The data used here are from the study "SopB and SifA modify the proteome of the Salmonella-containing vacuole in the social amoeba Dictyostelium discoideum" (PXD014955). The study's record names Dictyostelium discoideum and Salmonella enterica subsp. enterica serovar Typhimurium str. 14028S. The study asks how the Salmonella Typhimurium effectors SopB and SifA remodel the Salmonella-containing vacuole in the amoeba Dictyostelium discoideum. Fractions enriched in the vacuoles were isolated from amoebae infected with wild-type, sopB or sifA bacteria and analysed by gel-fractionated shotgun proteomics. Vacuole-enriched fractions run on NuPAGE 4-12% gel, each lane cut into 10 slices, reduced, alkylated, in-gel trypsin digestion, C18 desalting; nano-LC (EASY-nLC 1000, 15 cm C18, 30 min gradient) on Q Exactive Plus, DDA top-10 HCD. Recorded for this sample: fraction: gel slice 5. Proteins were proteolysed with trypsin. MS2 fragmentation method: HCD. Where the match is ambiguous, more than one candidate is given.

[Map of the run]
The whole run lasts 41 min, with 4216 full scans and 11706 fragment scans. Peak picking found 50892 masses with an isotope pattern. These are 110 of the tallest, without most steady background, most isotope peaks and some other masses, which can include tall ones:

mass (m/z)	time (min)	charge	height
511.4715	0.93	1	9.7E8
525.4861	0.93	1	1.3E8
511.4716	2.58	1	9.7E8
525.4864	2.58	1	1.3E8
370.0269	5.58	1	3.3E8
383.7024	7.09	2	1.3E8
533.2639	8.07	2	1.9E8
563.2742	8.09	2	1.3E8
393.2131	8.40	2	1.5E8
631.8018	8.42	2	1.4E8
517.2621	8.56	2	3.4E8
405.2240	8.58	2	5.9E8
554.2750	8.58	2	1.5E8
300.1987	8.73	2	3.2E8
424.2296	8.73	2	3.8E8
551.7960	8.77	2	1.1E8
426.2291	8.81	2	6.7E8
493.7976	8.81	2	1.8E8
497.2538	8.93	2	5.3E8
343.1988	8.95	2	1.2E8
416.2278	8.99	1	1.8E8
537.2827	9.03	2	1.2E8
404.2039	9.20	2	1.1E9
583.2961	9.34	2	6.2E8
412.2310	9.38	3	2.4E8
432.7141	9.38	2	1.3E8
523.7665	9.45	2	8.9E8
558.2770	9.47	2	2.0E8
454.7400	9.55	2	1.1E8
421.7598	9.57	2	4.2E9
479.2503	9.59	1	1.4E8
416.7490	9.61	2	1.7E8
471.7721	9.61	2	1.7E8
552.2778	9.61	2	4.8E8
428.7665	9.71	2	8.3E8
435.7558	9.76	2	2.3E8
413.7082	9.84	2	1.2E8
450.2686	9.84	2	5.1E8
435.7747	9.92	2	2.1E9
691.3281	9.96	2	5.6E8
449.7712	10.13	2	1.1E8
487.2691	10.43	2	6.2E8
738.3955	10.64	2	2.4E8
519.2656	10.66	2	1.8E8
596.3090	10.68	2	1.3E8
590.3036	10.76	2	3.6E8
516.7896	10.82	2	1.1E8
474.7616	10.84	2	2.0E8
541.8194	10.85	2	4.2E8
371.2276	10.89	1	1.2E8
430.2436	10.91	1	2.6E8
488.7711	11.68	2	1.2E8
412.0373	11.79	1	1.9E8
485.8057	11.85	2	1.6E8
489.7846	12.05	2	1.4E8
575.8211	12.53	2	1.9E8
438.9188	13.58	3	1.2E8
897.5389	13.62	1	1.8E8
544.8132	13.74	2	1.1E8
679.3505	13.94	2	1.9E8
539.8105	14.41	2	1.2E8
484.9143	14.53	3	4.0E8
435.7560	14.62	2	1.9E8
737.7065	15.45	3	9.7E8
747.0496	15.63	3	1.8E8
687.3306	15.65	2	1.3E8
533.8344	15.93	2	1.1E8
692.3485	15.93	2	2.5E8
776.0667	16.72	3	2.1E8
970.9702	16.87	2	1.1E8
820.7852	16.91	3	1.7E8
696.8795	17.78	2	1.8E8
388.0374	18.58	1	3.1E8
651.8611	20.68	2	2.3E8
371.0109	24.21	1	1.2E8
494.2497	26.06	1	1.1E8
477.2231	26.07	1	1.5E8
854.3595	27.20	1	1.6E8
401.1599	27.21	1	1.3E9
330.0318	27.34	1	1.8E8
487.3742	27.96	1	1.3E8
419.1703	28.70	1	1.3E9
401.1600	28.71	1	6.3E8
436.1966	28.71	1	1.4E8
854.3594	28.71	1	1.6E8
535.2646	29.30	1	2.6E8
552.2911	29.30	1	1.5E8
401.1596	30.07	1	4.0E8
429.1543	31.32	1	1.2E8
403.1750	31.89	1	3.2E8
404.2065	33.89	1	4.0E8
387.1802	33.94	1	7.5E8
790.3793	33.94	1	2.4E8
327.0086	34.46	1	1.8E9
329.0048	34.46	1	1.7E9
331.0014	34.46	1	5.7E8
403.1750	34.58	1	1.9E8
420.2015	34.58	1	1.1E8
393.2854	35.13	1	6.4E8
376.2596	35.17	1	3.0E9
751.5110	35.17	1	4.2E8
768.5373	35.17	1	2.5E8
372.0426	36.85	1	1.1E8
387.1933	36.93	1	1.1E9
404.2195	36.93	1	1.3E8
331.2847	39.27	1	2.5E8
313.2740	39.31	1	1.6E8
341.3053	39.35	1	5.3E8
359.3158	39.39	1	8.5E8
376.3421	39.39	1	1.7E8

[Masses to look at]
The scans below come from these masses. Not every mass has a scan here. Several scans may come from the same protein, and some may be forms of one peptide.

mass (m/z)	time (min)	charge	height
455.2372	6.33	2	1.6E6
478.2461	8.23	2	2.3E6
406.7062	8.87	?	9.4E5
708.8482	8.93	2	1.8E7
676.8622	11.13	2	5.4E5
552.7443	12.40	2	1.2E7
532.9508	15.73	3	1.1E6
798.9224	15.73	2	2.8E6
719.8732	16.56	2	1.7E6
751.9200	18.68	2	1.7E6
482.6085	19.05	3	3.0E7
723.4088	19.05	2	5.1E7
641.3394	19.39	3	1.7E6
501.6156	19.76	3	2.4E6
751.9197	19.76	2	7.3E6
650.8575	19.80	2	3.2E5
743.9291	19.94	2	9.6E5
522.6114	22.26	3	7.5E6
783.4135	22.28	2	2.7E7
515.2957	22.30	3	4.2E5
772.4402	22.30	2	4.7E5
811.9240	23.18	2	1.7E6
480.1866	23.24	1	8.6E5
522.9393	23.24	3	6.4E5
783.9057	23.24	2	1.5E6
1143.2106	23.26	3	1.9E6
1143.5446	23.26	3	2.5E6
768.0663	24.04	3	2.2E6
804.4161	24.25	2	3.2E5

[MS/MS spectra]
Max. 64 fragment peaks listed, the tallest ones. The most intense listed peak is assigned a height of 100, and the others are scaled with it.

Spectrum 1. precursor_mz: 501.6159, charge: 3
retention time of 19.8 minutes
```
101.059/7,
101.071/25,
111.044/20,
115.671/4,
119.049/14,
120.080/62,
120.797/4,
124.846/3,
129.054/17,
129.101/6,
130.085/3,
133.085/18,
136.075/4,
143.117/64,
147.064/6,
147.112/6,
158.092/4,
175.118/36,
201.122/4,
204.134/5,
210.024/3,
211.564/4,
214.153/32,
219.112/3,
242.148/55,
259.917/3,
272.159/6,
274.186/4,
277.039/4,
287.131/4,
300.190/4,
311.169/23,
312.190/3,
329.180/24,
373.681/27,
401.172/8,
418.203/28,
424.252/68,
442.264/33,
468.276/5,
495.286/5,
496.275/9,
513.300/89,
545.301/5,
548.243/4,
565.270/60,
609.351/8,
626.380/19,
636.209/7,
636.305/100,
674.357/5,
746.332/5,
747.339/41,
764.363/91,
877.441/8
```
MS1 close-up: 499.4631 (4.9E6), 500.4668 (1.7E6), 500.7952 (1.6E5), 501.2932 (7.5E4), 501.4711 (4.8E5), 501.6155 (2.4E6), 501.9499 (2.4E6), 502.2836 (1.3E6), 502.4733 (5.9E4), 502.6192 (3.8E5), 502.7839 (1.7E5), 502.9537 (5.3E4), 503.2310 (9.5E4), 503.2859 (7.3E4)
Assignment: [+57.0215]-LASLALIQAFNER (prob. 0.70); or another sequence or form (prob. 0.30)
From: Conditioned medium factor receptor 1 (cmfB, Q9U641), if the peptide is right
Fragment ions:
imm. Q	101.071
imm. F	120.080
a1	143.117
y1-NH3	158.092
y1	175.118
internal SL	201.122
a2	214.153
internal AF	219.112
b2	242.148
internal ASL	272.159
y2-NH3	287.131
b3-H2O	311.169
b3	329.180
y6-H2O 2+	373.681
y3-NH3	401.172
y3	418.203
b4-H2O	424.252
b4	442.264
b5-H2O	495.286
b5	513.300
y4-NH3	548.243
y4	565.270
b6	626.380
y5	636.305
y6-NH3	747.339
y6	764.363
y7	877.441

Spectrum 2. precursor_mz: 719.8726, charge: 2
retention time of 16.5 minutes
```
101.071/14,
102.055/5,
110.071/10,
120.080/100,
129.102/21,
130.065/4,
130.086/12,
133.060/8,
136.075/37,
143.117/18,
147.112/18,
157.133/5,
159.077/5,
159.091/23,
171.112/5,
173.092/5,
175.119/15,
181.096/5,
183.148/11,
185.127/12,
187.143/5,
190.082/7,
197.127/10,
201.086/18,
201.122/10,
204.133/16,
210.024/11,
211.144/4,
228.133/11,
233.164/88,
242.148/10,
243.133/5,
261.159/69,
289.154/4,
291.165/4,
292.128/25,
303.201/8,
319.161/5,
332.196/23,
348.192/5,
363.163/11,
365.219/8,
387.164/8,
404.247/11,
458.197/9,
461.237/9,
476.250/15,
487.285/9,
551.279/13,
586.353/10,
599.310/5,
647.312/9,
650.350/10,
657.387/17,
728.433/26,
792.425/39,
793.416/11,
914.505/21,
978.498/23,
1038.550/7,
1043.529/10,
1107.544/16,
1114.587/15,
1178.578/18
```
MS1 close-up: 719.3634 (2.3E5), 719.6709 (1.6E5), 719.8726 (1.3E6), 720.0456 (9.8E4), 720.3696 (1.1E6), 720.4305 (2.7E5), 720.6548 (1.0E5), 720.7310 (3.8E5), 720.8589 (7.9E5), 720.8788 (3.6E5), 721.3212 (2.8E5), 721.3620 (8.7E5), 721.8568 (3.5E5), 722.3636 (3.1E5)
Assignment: FLAEWAAVM[+15.9949]TGVK (prob. 0.99)
From: Conditioned medium factor receptor 1 (cmfB, Q9U641)
Fragment ions:
imm. E	102.055
imm. F	120.080
y1-H2O	129.102
y1-NH3	130.086
internal AV-CO	143.117
y1	147.112
internal LA-CO	157.133
internal TG	159.077
imm. W	159.091
internal AV	171.112
internal AE-CO	173.092
internal LA	185.127
internal AE	201.086
a2	233.164
internal AAV	242.148
b2	261.159
y3	303.201
b3	332.196
internal AEW	387.164
y4	404.247
internal AEWA	458.197
b4	461.237
y5-CH4SO	487.285
y5	551.279
y6-CH4SO	586.353
b5	647.312
y6	650.350
y7-CH4SO	657.387
y8	792.425
y9-CH4SO	914.505
y9	978.498
y10	1107.544
y11-CH4SO	1114.587
y11	1178.578

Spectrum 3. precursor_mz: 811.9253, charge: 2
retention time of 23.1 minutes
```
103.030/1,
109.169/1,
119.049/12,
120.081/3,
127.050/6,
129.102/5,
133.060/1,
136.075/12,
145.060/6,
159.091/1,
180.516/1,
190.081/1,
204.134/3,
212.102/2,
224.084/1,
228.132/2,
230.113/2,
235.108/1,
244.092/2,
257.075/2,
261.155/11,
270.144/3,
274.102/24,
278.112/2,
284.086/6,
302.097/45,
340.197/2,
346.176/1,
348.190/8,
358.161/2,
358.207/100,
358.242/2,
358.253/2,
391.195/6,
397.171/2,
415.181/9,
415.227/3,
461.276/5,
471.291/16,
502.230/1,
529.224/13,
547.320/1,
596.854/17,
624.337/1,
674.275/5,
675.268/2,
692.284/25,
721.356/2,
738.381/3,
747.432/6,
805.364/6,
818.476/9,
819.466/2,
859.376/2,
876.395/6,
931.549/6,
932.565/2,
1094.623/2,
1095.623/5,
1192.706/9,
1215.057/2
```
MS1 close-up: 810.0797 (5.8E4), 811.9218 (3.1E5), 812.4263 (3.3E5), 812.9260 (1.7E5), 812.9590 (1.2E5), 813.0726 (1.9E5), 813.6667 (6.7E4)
Assignment: [+57.0215]-DELNYLAYIIPGGK (prob. 0.30); or D[+57.0215]ELNYLAYIIPGGK (prob. 0.20); or DE[+57.0215]LNYLAYIIPGGK (prob. 0.20); or another sequence or form (prob. 0.30)
From: Conditioned medium factor receptor 1 (cmfB, Q9U641), if the peptide is right
Fragment ions for the leading candidate:
y1-H2O	129.102
imm. Y	136.075
a1	145.060
y2	204.134
internal PGG	212.102
internal LN	228.132
internal AY	235.108
y3	261.155
a2	274.102
internal NY	278.112
b2-H2O	284.086
b2	302.097
y4-H2O	340.197
internal YLA	348.190
y4	358.207
internal LNY	391.195
b3-H2O	397.171
b3	415.181
internal LAYI	461.276
y5	471.291
b4	529.224
b5-H2O	674.275
b5-NH3	675.268
b5	692.284
y7	747.432
b6	805.364
y8	818.476
b7-NH3	859.376
b7	876.395
y9	931.549
y10	1094.623

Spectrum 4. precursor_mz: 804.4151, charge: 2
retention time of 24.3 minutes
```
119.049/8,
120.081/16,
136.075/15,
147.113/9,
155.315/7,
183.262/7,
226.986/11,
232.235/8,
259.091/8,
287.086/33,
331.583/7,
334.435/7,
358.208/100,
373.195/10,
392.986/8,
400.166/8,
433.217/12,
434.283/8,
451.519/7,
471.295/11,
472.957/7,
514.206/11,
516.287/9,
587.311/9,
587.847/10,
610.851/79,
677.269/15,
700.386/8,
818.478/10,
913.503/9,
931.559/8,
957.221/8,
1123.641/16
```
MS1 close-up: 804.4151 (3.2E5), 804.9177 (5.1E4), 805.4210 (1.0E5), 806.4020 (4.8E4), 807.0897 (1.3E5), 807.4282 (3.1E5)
Assignment: [+42.0106]-DELNYLAYIIPGGK (prob. 0.85); or another sequence or form (prob. 0.15)
From: Conditioned medium factor receptor 1 (cmfB, Q9U641)
Fragment ions:
imm. Y	136.075
y1	147.113
a2	259.091
b2	287.086
y4	358.208
b3	400.166
y5	471.295
b4	514.206
b5	677.269
y8	818.478
y9	931.559

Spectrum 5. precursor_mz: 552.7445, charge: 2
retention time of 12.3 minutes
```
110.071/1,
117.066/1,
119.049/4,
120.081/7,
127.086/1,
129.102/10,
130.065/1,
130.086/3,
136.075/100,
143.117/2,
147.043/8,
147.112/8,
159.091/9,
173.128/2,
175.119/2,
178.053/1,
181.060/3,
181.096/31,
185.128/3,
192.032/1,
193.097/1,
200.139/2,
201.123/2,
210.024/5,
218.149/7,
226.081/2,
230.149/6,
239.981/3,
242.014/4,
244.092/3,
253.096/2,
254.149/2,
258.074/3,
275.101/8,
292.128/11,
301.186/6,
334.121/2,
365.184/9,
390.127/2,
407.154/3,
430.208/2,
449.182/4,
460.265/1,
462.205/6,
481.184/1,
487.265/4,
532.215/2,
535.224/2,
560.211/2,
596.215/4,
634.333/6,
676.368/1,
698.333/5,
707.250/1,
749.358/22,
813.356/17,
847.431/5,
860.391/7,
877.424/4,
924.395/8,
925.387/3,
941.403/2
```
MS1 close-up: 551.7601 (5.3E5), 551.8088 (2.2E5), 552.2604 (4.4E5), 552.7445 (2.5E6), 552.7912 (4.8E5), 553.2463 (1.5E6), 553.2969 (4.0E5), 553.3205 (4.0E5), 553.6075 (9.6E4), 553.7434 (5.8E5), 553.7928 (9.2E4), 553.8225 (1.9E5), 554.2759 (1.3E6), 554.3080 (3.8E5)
Assignment: YQDFWM[+15.9949]AK (prob. 0.99)
From: Conditioned medium factor receptor 1 (cmfB, Q9U641)
Fragment ions:
imm. F	120.081
y1-H2O	129.102
y1-NH3	130.086
imm. Y	136.075
y1	147.112
imm. W	159.091
y2-H2O	200.139
y2-NH3	201.123
y2	218.149
internal QD	244.092
b2-NH3	275.101
b2	292.128
y3-CH4SO	301.186
internal WM[+15.9949]	334.121
y3	365.184
b3-NH3	390.127
b3	407.154
internal DFW	449.182
y7-H2O 2+	462.205
y4-CH4SO	487.265
internal DFWM[+15.9949]	596.215
y5-CH4SO	634.333
y5	698.333
y6-CH4SO	749.358
y6	813.356
y7-NH3	924.395

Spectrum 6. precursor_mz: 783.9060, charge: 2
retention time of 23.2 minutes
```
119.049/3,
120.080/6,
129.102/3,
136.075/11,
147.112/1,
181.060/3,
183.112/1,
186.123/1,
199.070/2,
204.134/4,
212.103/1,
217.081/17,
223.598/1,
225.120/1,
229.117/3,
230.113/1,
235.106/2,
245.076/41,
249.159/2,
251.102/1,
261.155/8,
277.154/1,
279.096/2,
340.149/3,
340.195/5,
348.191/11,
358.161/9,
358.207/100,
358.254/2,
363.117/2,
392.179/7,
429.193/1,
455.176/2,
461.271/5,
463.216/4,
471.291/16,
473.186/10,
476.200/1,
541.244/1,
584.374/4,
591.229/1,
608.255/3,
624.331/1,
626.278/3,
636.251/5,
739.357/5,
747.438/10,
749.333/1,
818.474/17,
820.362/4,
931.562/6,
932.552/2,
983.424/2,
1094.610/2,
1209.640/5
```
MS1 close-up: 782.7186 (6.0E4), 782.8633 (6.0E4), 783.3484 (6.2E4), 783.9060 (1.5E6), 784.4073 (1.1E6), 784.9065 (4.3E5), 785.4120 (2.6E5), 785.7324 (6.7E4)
Against scan 4, this peptide measures about 41.02 Da lighter. The peaks in common include that scan's y1, y4, y5, y8 and y9. Moved by the same mass: that scan's b4 to 473.186, b5 to 636.251.
Assignment: DELN[+0.9840]YLAYIIPGGK (prob. 0.99)
From: Conditioned medium factor receptor 1 (cmfB, Q9U641)
Fragment ions:
y1-H2O	129.102
imm. Y	136.075
y1	147.112
y2-H2O	186.123
y2	204.134
internal PGG	212.103
a2	217.081
internal LN[+0.9840]	229.117
internal AY	235.106
b2	245.076
internal YL-CO	249.159
internal N[+0.9840]Y-CO	251.102
y3	261.155
internal YL	277.154
internal N[+0.9840]Y	279.096
b3-H2O	340.149
y4-H2O	340.195
internal YLA	348.191
b3	358.161
y4	358.207
internal LN[+0.9840]Y	392.179
b4-H2O	455.176
internal LAYI	461.271
internal N[+0.9840]YLA	463.216
y5	471.291
b4	473.186
y6	584.374
a5	608.255
b5	636.251
y7	747.438
b6	749.333
y8	818.474
b7	820.362
y9	931.562
b8	983.424
y10	1094.610
y11	1209.640

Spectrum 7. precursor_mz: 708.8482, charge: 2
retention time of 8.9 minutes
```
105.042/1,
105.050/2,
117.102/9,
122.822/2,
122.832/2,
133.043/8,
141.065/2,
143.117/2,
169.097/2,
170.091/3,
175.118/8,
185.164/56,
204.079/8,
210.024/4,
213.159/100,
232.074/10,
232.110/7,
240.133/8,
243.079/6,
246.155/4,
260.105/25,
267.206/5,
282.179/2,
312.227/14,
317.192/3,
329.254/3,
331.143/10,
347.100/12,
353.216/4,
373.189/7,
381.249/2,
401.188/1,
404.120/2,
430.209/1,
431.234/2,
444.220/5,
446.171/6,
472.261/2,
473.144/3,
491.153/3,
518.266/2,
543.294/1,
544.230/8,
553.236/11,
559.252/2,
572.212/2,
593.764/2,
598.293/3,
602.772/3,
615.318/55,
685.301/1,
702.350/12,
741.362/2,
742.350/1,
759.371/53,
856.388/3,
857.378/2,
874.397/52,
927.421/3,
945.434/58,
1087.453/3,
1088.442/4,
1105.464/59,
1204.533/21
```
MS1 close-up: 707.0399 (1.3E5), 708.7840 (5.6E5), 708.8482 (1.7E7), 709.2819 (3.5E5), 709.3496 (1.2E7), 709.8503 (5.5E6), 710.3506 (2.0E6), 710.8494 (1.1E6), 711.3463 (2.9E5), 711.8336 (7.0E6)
Assignment: VLVC[+57.0215]ADGSPSNAAR (prob. 0.99)
From: Conditioned medium factor receptor 1 (cmfB, Q9U641)
Fragment ions:
imm. C(cam)	133.043
y1	175.118
a2	185.164
internal C[+57.0215]A-CO	204.079
b2	213.159
internal C[+57.0215]A	232.074
internal VC[+57.0215]-CO	232.110
y2	246.155
internal VC[+57.0215]	260.105
b3	312.227
y3	317.192
internal VC[+57.0215]A	331.143
internal C[+57.0215]AD	347.100
internal LVC[+57.0215]	373.189
internal C[+57.0215]ADG	404.120
y4	431.234
internal VC[+57.0215]AD	446.171
b4	472.261
y5	518.266
b5	543.294
y11-H2O 2+	544.230
y11 2+	553.236
y12-H2O 2+	593.764
y6-NH3	598.293
y12 2+	602.772
y6	615.318
y7	702.350
y8-H2O	741.362
y8-NH3	742.350
y8	759.371
y9-H2O	856.388
y9-NH3	857.378
y9	874.397
y10-H2O	927.421
y10	945.434
y11-H2O	1087.453
y11-NH3	1088.442
y11	1105.464
y12	1204.533

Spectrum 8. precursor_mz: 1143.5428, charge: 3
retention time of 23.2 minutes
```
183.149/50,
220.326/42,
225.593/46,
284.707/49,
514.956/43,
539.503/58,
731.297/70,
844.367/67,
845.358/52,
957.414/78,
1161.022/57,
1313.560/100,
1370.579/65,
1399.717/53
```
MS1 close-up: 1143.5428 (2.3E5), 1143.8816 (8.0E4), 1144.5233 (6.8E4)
Assignment: SYDDHLLIVGDAAGFIDPLTGEGIQYAM[+15.9949]EGSR at M+2 (prob. 0.60); or another sequence or form (prob. 0.40)
From: Conditioned medium factor receptor 1 (cmfB, Q9U641), if the peptide is right
Fragment ions:
b6	731.297
b7	844.367
y8	957.414
y12	1313.560

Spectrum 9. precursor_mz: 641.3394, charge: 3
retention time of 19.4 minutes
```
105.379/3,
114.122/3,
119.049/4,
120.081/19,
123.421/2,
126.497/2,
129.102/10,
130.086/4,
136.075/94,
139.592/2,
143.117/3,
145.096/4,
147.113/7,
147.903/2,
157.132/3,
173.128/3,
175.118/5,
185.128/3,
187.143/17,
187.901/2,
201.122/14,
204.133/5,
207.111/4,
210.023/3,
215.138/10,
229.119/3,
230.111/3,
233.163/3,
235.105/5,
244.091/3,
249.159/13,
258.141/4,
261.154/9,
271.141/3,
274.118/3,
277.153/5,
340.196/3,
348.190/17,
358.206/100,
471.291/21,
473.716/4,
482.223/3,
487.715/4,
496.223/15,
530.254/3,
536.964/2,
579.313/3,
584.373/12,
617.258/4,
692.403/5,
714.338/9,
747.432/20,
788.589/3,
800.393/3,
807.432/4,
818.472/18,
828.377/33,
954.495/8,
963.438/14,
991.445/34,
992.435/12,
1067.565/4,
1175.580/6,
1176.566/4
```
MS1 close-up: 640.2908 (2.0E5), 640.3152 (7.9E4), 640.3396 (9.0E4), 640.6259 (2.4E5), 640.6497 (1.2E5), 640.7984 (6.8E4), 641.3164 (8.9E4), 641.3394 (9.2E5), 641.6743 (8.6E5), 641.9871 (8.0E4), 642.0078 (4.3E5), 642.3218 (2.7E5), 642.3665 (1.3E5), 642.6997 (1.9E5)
Relative to scan 4, the neutral mass is about 314.18 Da heavier. Recurring here: scan 4's y1, y4, y5 and y8. Shifted by that mass: that scan's b3 to 714.338 (b6 here), b4 to 828.377 (b7 here), b5 to 991.445 (b8 here).
Assignment: EARDELNYLAYIIPGGK (prob. 0.99)
From: Conditioned medium factor receptor 1 (cmfB, Q9U641)
Fragment ions:
y1-H2O	129.102
y1-NH3	130.086
imm. Y	136.075
y1	147.113
internal LA-CO	157.132
internal LA	185.128
y2	204.133
internal AY-CO	207.111
internal AY	235.105
internal YL-CO	249.159
y3	261.154
internal YL	277.153
y4-H2O	340.196
internal YLA	348.190
y4	358.206
y5	471.291
b8-NH3 2+	487.715
b8 2+	496.223
y6	584.373
b6	714.338
y7	747.432
y8	818.472
b7	828.377
b8	991.445

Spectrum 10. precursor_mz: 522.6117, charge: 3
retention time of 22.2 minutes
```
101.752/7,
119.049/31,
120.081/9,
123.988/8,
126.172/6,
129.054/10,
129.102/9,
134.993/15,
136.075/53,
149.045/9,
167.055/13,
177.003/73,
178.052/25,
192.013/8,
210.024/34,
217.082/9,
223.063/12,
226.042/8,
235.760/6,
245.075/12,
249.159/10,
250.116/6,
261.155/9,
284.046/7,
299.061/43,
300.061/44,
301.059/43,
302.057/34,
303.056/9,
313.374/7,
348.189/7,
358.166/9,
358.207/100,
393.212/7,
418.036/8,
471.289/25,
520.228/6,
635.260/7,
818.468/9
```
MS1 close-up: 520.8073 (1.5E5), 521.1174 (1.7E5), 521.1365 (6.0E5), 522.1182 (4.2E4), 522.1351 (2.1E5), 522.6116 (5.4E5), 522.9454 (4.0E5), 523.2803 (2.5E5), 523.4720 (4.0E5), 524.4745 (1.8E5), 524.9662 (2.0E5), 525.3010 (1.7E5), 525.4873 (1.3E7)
Relative to scan 6, the neutral mass is about 0.98 Da lighter. The peaks in common include scan 6's b2, b3, y3, y4, y5 and y8. Shifted by that mass: that scan's b5 to 635.260.
Assignment: DELNYLAYIIPGGK (prob. 0.99)
From: Conditioned medium factor receptor 1 (cmfB, Q9U641)
Fragment ions:
y1-H2O	129.102
imm. Y	136.075
a2	217.082
b2	245.075
y3	261.155
internal YLA	348.189
b3	358.166
y4	358.207
y5	471.289
b5	635.260
y8	818.468

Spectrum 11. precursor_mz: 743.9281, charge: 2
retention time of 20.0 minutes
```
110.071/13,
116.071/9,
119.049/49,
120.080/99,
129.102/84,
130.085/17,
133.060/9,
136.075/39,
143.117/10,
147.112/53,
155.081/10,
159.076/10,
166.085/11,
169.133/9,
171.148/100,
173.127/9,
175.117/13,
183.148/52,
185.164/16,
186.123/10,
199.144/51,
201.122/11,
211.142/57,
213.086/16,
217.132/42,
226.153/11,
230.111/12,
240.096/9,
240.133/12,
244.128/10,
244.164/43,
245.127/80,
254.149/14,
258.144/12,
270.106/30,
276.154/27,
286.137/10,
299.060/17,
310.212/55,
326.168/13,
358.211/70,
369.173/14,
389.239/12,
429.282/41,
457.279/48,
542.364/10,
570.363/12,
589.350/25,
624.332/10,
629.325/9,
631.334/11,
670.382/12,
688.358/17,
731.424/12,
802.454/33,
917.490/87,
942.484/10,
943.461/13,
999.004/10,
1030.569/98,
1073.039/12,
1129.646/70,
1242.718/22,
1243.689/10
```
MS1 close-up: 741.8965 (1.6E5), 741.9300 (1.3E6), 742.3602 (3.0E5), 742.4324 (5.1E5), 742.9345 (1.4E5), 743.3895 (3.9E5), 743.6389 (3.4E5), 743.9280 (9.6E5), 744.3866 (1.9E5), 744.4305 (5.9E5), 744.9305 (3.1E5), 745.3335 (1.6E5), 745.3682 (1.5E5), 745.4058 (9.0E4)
Assignment: FPIVLDAAASLIEK (prob. 0.99)
From: Conditioned medium factor receptor 1 (cmfB, Q9U641)
Fragment ions:
imm. F	120.080
y1-H2O	129.102
y1-NH3	130.085
y1	147.112
internal AS	159.076
internal SL-CO	173.127
internal PI-CO	183.148
internal SL	201.122
internal PI	211.142
a2	217.132
internal AAS	230.111
b2	245.127
y2-H2O	258.144
y2	276.154
internal PIV	310.212
b3	358.211
y3	389.239
a4	429.282
b4	457.279
a5	542.364
b5	570.363
y5	589.350
y7	731.424
y8	802.454
y9	917.490
y10	1030.569
y11	1129.646
y12	1242.718

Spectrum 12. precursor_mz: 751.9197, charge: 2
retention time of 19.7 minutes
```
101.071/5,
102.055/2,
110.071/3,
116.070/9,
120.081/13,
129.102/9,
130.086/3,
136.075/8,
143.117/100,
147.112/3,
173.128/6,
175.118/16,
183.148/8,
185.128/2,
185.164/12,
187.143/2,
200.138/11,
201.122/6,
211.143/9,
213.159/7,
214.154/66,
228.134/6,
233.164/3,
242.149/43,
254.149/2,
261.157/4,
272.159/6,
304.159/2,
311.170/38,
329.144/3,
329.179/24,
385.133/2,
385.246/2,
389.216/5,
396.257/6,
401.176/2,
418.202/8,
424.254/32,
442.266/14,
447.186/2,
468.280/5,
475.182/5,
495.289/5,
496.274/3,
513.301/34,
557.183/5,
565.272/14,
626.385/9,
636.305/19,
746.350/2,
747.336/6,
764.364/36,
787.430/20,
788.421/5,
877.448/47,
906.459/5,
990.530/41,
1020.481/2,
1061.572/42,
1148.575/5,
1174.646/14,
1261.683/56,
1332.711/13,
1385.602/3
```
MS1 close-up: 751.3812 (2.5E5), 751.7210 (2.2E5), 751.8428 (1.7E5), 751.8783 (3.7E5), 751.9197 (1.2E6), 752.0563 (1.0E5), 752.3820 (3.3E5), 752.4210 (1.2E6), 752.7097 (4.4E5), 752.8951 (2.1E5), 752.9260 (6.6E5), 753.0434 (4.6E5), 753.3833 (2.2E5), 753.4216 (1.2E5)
Assignment: [+57.0215]-LASLALIQAFNER (prob. 0.65); or another sequence or form (prob. 0.35)
From: Conditioned medium factor receptor 1 (cmfB, Q9U641), if the peptide is right
Fragment ions:
imm. Q	101.071
imm. E	102.055
imm. F	120.081
a1	143.117
internal SL-CO	173.128
y1	175.118
internal LA	185.128
internal SL	201.122
a2	214.154
b2	242.149
internal ASL-H2O	254.149
internal ASL	272.159
y2	304.159
b3-H2O	311.170
b3	329.179
y3-NH3	401.176
y3	418.202
b4-H2O	424.254
b4	442.266
b5-H2O	495.289
b5	513.301
y4	565.272
b6	626.385
y5	636.305
y6-H2O	746.350
y6-NH3	747.336
y6	764.364
y7	877.448
y8	990.530
y9	1061.572
y10	1174.646
y11	1261.683
y12	1332.711

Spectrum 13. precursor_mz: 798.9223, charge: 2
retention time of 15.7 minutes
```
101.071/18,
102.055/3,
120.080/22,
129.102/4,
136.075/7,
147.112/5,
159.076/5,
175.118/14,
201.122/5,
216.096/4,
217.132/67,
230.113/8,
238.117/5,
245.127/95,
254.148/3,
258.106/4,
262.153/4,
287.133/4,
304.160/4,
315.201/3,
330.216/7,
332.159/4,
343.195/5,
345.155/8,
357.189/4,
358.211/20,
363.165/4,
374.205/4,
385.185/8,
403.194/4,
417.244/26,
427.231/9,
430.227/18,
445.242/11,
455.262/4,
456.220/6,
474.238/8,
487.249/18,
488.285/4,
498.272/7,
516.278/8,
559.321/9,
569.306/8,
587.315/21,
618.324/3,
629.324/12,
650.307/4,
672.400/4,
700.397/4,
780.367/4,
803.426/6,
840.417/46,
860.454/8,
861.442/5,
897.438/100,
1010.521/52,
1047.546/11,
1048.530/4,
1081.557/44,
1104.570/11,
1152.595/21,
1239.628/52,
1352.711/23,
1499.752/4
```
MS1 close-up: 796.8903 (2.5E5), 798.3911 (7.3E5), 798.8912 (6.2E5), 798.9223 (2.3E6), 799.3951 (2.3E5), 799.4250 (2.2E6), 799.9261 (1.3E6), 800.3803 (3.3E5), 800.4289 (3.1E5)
Assignment: PFISAALGPNPDIER (prob. 0.99)
From: Conditioned medium factor receptor 1 (cmfB, Q9U641)
Fragment ions:
imm. E	102.055
imm. F	120.080
internal SA	159.076
y1	175.118
internal IS	201.122
a2	217.132
internal SAA	230.113
b2	245.127
y2-NH3	287.133
y2	304.160
a3	330.216
internal ISAA	343.195
b3	358.211
y3	417.244
b4-H2O	427.231
b4	445.242
a5	488.285
b5-H2O	498.272
b5	516.278
a6	559.321
b6-H2O	569.306
b6	587.315
y5	629.324
a7	672.400
b7	700.397
y7	840.417
y8	897.438
y9	1010.521
y10	1081.557
y11	1152.595
y12	1239.628
y13	1352.711

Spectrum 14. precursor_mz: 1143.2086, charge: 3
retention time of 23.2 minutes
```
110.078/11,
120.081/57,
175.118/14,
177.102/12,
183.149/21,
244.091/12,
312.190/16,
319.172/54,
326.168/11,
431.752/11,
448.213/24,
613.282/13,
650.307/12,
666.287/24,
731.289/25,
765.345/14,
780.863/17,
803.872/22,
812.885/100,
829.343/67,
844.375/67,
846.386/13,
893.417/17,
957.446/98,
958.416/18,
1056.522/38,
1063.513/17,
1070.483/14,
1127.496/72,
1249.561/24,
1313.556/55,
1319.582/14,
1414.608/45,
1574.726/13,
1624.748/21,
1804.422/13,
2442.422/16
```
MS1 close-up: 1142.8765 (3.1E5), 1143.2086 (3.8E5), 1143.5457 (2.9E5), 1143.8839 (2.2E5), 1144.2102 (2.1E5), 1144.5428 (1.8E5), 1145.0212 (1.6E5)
Assignment: SYDDHLLIVGDAAGFIDPLTGEGIQYAM[+15.9949]EGSR at M+1 (prob. 0.90)
From: Conditioned medium factor receptor 1 (cmfB, Q9U641)
Fragment ions:
imm. F	120.081
y1	175.118
internal GDA	244.091
internal PLT	312.190
y3	319.172
internal IDP	326.168
y4	448.213
b12 2+	650.307
y6	666.287
b6	731.289
y7-CH4SO	765.345
y15-H2O 2+	803.872
y15 2+	812.885
y7	829.343
b7	844.375
b8	957.446
b9	1056.522
y10-CH4SO	1063.513
y9	1070.483
y10	1127.496
y12-CH4SO	1249.561
y12	1313.556
y13	1414.608
b15	1574.726
y15	1624.748

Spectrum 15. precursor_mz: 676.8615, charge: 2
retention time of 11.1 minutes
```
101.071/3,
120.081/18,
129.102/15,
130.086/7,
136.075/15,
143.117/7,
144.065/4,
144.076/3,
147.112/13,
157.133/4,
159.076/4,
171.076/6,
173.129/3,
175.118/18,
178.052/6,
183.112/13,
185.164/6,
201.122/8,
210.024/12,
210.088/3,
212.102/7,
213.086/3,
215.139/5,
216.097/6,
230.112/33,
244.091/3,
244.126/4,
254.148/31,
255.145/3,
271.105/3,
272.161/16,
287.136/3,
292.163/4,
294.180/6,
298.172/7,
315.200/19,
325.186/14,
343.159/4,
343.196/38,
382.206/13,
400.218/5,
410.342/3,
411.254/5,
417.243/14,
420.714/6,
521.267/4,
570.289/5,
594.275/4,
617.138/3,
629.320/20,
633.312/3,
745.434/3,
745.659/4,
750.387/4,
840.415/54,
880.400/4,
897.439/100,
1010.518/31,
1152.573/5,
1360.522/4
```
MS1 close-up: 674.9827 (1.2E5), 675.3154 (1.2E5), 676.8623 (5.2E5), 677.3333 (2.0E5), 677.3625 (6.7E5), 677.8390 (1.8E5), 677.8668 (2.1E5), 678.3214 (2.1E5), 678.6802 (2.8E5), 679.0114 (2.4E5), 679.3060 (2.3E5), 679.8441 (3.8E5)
Compared with scan 13, this peptide measures about 244.12 Da lighter. Recurring here: scan 13's y1, y3, y5, y7, y8 and y9. Moved by the same mass: that scan's b4 to 201.122 (b2 here), b5 to 272.161 (b3 here), b6 to 343.196 (b4 here).
Assignment: ISAALGPNPDIER (prob. 0.99)
From: Conditioned medium factor receptor 1 (cmfB, Q9U641)
Fragment ions:
internal SA	159.076
a2	173.129
y1	175.118
b2-H2O	183.112
b2	201.122
internal PN	212.102
internal PD	213.086
internal SAA	230.112
b3-H2O	254.148
b3	272.161
y2-NH3	287.136
a4	315.200
b4-H2O	325.186
b4	343.196
internal LGPN	382.206
y3-NH3	400.218
y3	417.243
y7 2+	420.714
y5	629.320
y7	840.415
y8	897.439
y9	1010.518

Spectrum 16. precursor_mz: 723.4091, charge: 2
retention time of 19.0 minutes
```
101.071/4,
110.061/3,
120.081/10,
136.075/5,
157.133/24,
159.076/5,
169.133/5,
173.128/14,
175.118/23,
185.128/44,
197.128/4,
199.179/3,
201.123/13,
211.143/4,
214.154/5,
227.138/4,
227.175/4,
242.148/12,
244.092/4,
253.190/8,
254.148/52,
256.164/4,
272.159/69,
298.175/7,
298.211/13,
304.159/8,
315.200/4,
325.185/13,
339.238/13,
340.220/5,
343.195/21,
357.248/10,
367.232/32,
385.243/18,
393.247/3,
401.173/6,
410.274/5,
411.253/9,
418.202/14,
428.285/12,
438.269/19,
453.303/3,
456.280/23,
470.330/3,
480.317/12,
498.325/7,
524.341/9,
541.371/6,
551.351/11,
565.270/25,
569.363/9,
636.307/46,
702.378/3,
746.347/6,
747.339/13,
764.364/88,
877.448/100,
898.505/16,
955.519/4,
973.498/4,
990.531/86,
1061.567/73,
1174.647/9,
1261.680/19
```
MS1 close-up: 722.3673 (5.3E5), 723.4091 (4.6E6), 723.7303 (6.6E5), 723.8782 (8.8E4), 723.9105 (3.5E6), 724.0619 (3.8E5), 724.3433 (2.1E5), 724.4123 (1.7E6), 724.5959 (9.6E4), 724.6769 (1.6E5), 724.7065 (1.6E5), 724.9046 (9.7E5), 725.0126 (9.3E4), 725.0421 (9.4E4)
Assignment: LASLALIQAFNER (prob. 0.99)
From: Conditioned medium factor receptor 1 (cmfB, Q9U641)
Fragment ions:
imm. Q	101.071
imm. F	120.081
a2	157.133
internal AS	159.076
internal SL-CO	173.128
y1	175.118
b2	185.128
internal LI-CO	199.179
internal SL	201.123
internal IQ-CO	214.154
internal LI	227.175
internal IQ	242.148
internal NE	244.092
b3-H2O	254.148
b3	272.159
internal LAL	298.211
y2	304.159
internal ASLA	343.195
a4	357.248
b4-H2O	367.232
b4	385.243
y3-NH3	401.173
y3	418.202
a5	428.285
b5-H2O	438.269
b5	456.280
a6	541.371
b6-H2O	551.351
y4	565.270
b6	569.363
y5	636.307
y6-H2O	746.347
y6-NH3	747.339
y6	764.364
y7	877.448
y8-NH3	973.498
y8	990.531
y9	1061.567
y10	1174.647
y11	1261.680

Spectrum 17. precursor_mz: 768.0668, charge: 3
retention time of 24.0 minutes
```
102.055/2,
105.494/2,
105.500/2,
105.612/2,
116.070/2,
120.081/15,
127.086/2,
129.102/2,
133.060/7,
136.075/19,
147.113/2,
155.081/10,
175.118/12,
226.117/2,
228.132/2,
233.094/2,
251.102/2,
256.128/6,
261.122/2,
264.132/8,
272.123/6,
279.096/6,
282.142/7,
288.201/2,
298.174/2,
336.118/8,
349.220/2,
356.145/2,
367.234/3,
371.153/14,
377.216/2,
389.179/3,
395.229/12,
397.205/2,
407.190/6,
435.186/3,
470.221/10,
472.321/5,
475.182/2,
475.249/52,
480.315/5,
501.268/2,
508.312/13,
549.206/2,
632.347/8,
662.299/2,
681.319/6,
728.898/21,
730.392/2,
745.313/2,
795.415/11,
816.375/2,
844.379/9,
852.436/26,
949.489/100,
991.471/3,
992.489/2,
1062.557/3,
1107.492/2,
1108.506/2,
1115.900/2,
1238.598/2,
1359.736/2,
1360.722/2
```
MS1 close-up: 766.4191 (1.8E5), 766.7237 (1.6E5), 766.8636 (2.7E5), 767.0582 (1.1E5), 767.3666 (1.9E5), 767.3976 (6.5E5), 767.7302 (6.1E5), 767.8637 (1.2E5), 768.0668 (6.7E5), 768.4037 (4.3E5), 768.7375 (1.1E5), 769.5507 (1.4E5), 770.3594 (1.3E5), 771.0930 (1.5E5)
Assignment: YDGVVFYPPSLLPGYC[+57.0215]AIIR at M+2 (prob. 0.99)
From: Conditioned medium factor receptor 1 (cmfB, Q9U641)
Fragment ions:
imm. F	120.081
internal PG-CO	127.086
imm. Y	136.075
internal PG	155.081
y1	175.118
a2	251.102
internal YP	261.122
internal PPS-H2O	264.132
internal DGV	272.123
b2	279.096
internal PPS	282.142
y2	288.201
internal PSL	298.174
b3	336.118
internal PPSL	395.229
a4	407.190
b4	435.186
y4	472.321
y8 2+	475.249
internal PPSLL	508.312
internal PGYC[+57.0215]A	549.206
y5	632.347
b6	681.319
y13 2+	728.898
y6	795.415
b7	844.379
y7	852.436
y8	949.489
y9	1062.557
b10-H2O	1107.492
b11	1238.598
y12	1359.736

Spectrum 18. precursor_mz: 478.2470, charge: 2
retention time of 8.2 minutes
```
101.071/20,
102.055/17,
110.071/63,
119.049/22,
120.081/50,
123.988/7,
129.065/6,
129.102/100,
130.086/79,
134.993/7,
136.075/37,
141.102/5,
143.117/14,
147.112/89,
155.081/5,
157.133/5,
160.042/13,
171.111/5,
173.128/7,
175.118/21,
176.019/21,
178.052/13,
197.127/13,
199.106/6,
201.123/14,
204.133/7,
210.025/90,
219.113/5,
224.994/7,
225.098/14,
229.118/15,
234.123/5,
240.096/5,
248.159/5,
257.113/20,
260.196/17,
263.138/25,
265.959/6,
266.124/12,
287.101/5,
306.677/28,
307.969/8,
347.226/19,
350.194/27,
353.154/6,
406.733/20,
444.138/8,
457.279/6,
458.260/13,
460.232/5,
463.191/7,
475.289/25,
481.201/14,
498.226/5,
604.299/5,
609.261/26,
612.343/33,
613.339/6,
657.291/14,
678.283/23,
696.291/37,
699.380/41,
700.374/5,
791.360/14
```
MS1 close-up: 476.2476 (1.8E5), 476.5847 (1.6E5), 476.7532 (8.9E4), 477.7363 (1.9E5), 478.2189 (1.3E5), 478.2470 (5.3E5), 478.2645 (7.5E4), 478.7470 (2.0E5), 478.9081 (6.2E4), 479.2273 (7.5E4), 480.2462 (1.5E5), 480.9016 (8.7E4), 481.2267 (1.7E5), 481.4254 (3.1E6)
Assignment: [+27.9949]-DLSHQSLK (prob. 0.90)
From: Conditioned medium factor receptor 1 (cmfB, Q9U641)
Fragment ions:
imm. Q	101.071
imm. H	110.071
y1-H2O	129.102
y1-NH3	130.086
y1	147.112
internal LS-CO	173.128
internal LS	201.123
internal SH	225.098
a2	229.118
b2	257.113
y2	260.196
internal HQ	266.124
y5 2+	306.677
y3	347.226
y6 2+	350.194
internal SHQ	353.154
y7 2+	406.733
y4-H2O	457.279
y4-NH3	458.260
b4-H2O	463.191
y4	475.289
b4	481.201
b5	609.261
y5	612.343
b6-H2O	678.283
b6	696.291
y6	699.380
b7-H2O	791.360

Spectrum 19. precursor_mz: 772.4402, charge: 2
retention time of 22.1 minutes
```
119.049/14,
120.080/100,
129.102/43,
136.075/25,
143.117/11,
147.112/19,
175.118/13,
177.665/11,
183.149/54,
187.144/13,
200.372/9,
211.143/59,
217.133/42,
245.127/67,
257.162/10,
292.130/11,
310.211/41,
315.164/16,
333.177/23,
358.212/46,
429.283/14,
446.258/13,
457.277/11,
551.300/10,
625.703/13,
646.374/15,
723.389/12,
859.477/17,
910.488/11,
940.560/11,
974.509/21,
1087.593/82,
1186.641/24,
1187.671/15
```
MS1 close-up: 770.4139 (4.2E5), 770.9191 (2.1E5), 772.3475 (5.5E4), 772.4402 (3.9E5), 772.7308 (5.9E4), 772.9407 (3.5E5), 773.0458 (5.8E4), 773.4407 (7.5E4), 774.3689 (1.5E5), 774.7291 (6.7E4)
Against scan 11, the neutral mass is about 57.02 Da heavier. Recurring here: scan 11's b2, b3, b4 and y1. Moved by the same mass: scan 11's y2 to 333.177, y3 to 446.258, y5 to 646.374, y8 to 859.477, y9 to 974.509.
Assignment: FPIVLDAAASLIE[+57.0215]K (prob. 0.90)
From: Conditioned medium factor receptor 1 (cmfB, Q9U641)
Fragment ions:
imm. F	120.080
y1-H2O	129.102
y1	147.112
internal PI-CO	183.149
internal PI	211.143
a2	217.133
b2	245.127
internal PIV	310.211
y2-H2O	315.164
y2	333.177
b3	358.212
a4	429.283
y3	446.258
b4	457.277
y5	646.374
y8	859.477
y9	974.509
y10	1087.593

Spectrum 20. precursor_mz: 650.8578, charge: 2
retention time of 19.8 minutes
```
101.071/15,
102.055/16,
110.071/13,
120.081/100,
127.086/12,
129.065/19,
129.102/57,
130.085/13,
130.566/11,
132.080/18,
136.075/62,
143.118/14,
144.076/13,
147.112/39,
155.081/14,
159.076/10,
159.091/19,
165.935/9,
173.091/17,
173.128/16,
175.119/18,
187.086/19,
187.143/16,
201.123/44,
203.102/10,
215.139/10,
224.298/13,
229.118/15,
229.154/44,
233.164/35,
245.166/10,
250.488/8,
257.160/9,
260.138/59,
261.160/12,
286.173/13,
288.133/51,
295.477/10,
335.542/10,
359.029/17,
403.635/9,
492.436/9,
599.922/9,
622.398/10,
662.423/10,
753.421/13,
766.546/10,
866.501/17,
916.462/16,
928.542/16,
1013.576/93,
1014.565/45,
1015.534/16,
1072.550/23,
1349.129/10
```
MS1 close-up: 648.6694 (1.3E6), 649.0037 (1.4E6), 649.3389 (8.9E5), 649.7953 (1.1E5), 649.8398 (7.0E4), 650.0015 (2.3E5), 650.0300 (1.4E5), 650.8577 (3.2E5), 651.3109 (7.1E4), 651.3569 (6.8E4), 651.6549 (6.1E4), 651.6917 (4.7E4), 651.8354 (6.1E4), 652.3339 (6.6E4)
Assignment: TWFLRPDVGPL (prob. 0.99)
From: Conditioned medium factor receptor 1 (cmfB, Q9U641)
Fragment ions:
imm. F	120.081
imm. W	159.091
y2	229.154
a2	260.138
y3	286.173
b2	288.133
y7	753.421
y8	866.501
b7	916.462
y9	1013.576
b8	1015.534
b9	1072.550

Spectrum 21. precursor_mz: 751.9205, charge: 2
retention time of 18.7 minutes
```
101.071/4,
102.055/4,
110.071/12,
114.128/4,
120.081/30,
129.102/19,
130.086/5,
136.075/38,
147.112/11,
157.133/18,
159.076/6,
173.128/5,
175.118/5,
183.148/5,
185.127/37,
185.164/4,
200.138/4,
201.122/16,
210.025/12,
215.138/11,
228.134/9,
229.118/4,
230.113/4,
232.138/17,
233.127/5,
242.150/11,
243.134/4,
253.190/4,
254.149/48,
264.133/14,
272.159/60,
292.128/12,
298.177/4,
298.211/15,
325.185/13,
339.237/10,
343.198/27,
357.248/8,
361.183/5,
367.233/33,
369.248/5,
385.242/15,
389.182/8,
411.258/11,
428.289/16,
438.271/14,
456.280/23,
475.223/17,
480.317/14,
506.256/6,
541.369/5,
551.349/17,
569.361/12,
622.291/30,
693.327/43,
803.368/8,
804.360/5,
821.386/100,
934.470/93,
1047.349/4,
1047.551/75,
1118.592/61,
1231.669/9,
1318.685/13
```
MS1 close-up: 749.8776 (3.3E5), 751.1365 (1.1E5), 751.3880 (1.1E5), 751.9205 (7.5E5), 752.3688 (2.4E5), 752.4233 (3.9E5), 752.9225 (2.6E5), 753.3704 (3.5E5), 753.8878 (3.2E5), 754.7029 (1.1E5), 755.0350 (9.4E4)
Relative to scan 16, this peptide measures about 57.02 Da heavier. Shared peaks include scan 16's b2, b3, b4, b5, b6 and y1. Moved by the same mass: scan 16's y2 to 361.183, y3 to 475.223, y4 to 622.291, y5 to 693.327, y6 to 821.386.
Assignment: LASLALIQAFNE[+57.0215]R (prob. 0.70); or another sequence or form (prob. 0.30)
From: Conditioned medium factor receptor 1 (cmfB, Q9U641), if the peptide is right
Fragment ions:
imm. Q	101.071
imm. F	120.081
a2	157.133
internal AS	159.076
internal SL-CO	173.128
y1	175.118
b2	185.127
internal SL	201.122
internal IQ	242.150
b3-H2O	254.149
b3	272.159
internal LAL	298.211
internal ASLA	343.198
a4	357.248
y2	361.183
b4-H2O	367.233
b4	385.242
b5-H2O	438.271
b5	456.280
y3	475.223
a6	541.369
b6-H2O	551.349
b6	569.361
y4	622.291
y5	693.327
y6-H2O	803.368
y6-NH3	804.360
y6	821.386
y7	934.470
y8	1047.551
y9	1118.592
y10	1231.669

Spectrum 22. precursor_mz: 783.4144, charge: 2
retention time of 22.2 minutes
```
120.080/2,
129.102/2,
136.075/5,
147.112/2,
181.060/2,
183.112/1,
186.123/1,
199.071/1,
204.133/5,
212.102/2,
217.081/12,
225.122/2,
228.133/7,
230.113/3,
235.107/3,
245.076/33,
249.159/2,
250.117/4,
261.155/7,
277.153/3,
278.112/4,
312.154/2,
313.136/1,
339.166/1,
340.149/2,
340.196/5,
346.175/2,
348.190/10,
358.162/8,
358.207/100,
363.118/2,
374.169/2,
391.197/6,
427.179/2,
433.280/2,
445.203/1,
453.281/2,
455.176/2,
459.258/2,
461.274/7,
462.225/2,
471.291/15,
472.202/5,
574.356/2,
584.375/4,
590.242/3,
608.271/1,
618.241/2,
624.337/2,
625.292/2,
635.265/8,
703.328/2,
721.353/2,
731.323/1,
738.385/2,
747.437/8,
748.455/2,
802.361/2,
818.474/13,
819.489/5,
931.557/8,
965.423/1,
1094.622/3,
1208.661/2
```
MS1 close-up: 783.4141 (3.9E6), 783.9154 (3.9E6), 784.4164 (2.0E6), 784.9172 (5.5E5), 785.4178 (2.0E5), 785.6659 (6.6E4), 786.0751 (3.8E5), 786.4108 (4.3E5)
The same neutral mass as scan 10, at another charge and at about the same time. Recurring here: that scan's b2, b3, b5, y3, y4, y5 and y8.
Assignment: DELNYLAYIIPGGK (prob. 0.99)
From: Conditioned medium factor receptor 1 (cmfB, Q9U641)
Fragment ions:
y1-H2O	129.102
imm. Y	136.075
y1	147.112
y2-H2O	186.123
y2	204.133
internal PGG	212.102
a2	217.081
internal LN	228.133
internal AY	235.107
b2	245.076
internal YL-CO	249.159
internal NY-CO	250.117
y3	261.155
internal YL	277.153
internal NY	278.112
b3-H2O	340.149
y4-H2O	340.196
internal YLA	348.190
b3	358.162
y4	358.207
internal LNY	391.197
b4-NH3	455.176
internal LAYI	461.274
y5	471.291
b4	472.202
y6	584.375
b5-NH3	618.241
b5	635.265
b6-NH3	731.323
y7	747.437
b7-NH3	802.361
y8	818.474
y9	931.557
b8-NH3	965.423
y10	1094.622
y11	1208.661

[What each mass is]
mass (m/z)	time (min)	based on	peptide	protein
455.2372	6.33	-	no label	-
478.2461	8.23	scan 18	[+27.9949]-DLSHQSLK	cmfB
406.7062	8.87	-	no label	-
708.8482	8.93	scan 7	VLVC[+57.0215]ADGSPSNAAR	cmfB
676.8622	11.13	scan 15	ISAALGPNPDIER	cmfB
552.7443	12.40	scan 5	YQDFWM[+15.9949]AK	cmfB
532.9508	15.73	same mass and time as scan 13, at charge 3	PFISAALGPNPDIER	cmfB
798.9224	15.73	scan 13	PFISAALGPNPDIER	cmfB
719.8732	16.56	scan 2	FLAEWAAVM[+15.9949]TGVK	cmfB
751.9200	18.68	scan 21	LASLALIQAFNE[+57.0215]R (uncertain)	cmfB, if the peptide is right
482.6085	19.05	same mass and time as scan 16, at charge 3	LASLALIQAFNER	cmfB
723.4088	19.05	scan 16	LASLALIQAFNER	cmfB
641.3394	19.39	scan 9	EARDELNYLAYIIPGGK	cmfB
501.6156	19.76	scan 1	[+57.0215]-LASLALIQAFNER (uncertain)	cmfB, if the peptide is right
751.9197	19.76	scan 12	[+57.0215]-LASLALIQAFNER (uncertain)	cmfB, if the peptide is right
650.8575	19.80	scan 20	TWFLRPDVGPL	cmfB
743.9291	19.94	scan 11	FPIVLDAAASLIEK	cmfB
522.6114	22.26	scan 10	DELNYLAYIIPGGK	cmfB
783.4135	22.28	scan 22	DELNYLAYIIPGGK	cmfB
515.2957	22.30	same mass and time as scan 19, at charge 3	FPIVLDAAASLIE[+57.0215]K	cmfB
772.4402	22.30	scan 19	FPIVLDAAASLIE[+57.0215]K	cmfB
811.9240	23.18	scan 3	[+57.0215]-DELNYLAYIIPGGK (only a guess)	cmfB, if the peptide is right
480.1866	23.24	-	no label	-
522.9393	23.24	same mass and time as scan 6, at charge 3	DELN[+0.9840]YLAYIIPGGK	cmfB
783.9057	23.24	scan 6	DELN[+0.9840]YLAYIIPGGK	cmfB
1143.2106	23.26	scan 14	SYDDHLLIVGDAAGFIDPLTGEGIQYAM[+15.9949]EGSR at M+1	cmfB
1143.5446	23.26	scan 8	SYDDHLLIVGDAAGFIDPLTGEGIQYAM[+15.9949]EGSR at M+2 (uncertain)	cmfB, if the peptide is right
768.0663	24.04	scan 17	YDGVVFYPPSLLPGYC[+57.0215]AIIR at M+2	cmfB
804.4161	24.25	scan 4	[+42.0106]-DELNYLAYIIPGGK	cmfB

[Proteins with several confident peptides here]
- Scans 2, 4, 5, 6, 7, 9, 10, 11, 13, 14, 15, 16, 17, 18, 19, 20 and 22: 13 peptides of Conditioned medium factor receptor 1 (cmfB, Q9U641). These scans cover residues 243-256, 282-318, 336-350, 364-416, 418-425, 443-456, 461-473 and 476-486 of its 510 residues. Scans 1, 3, 8, 12 and 21 may belong here too.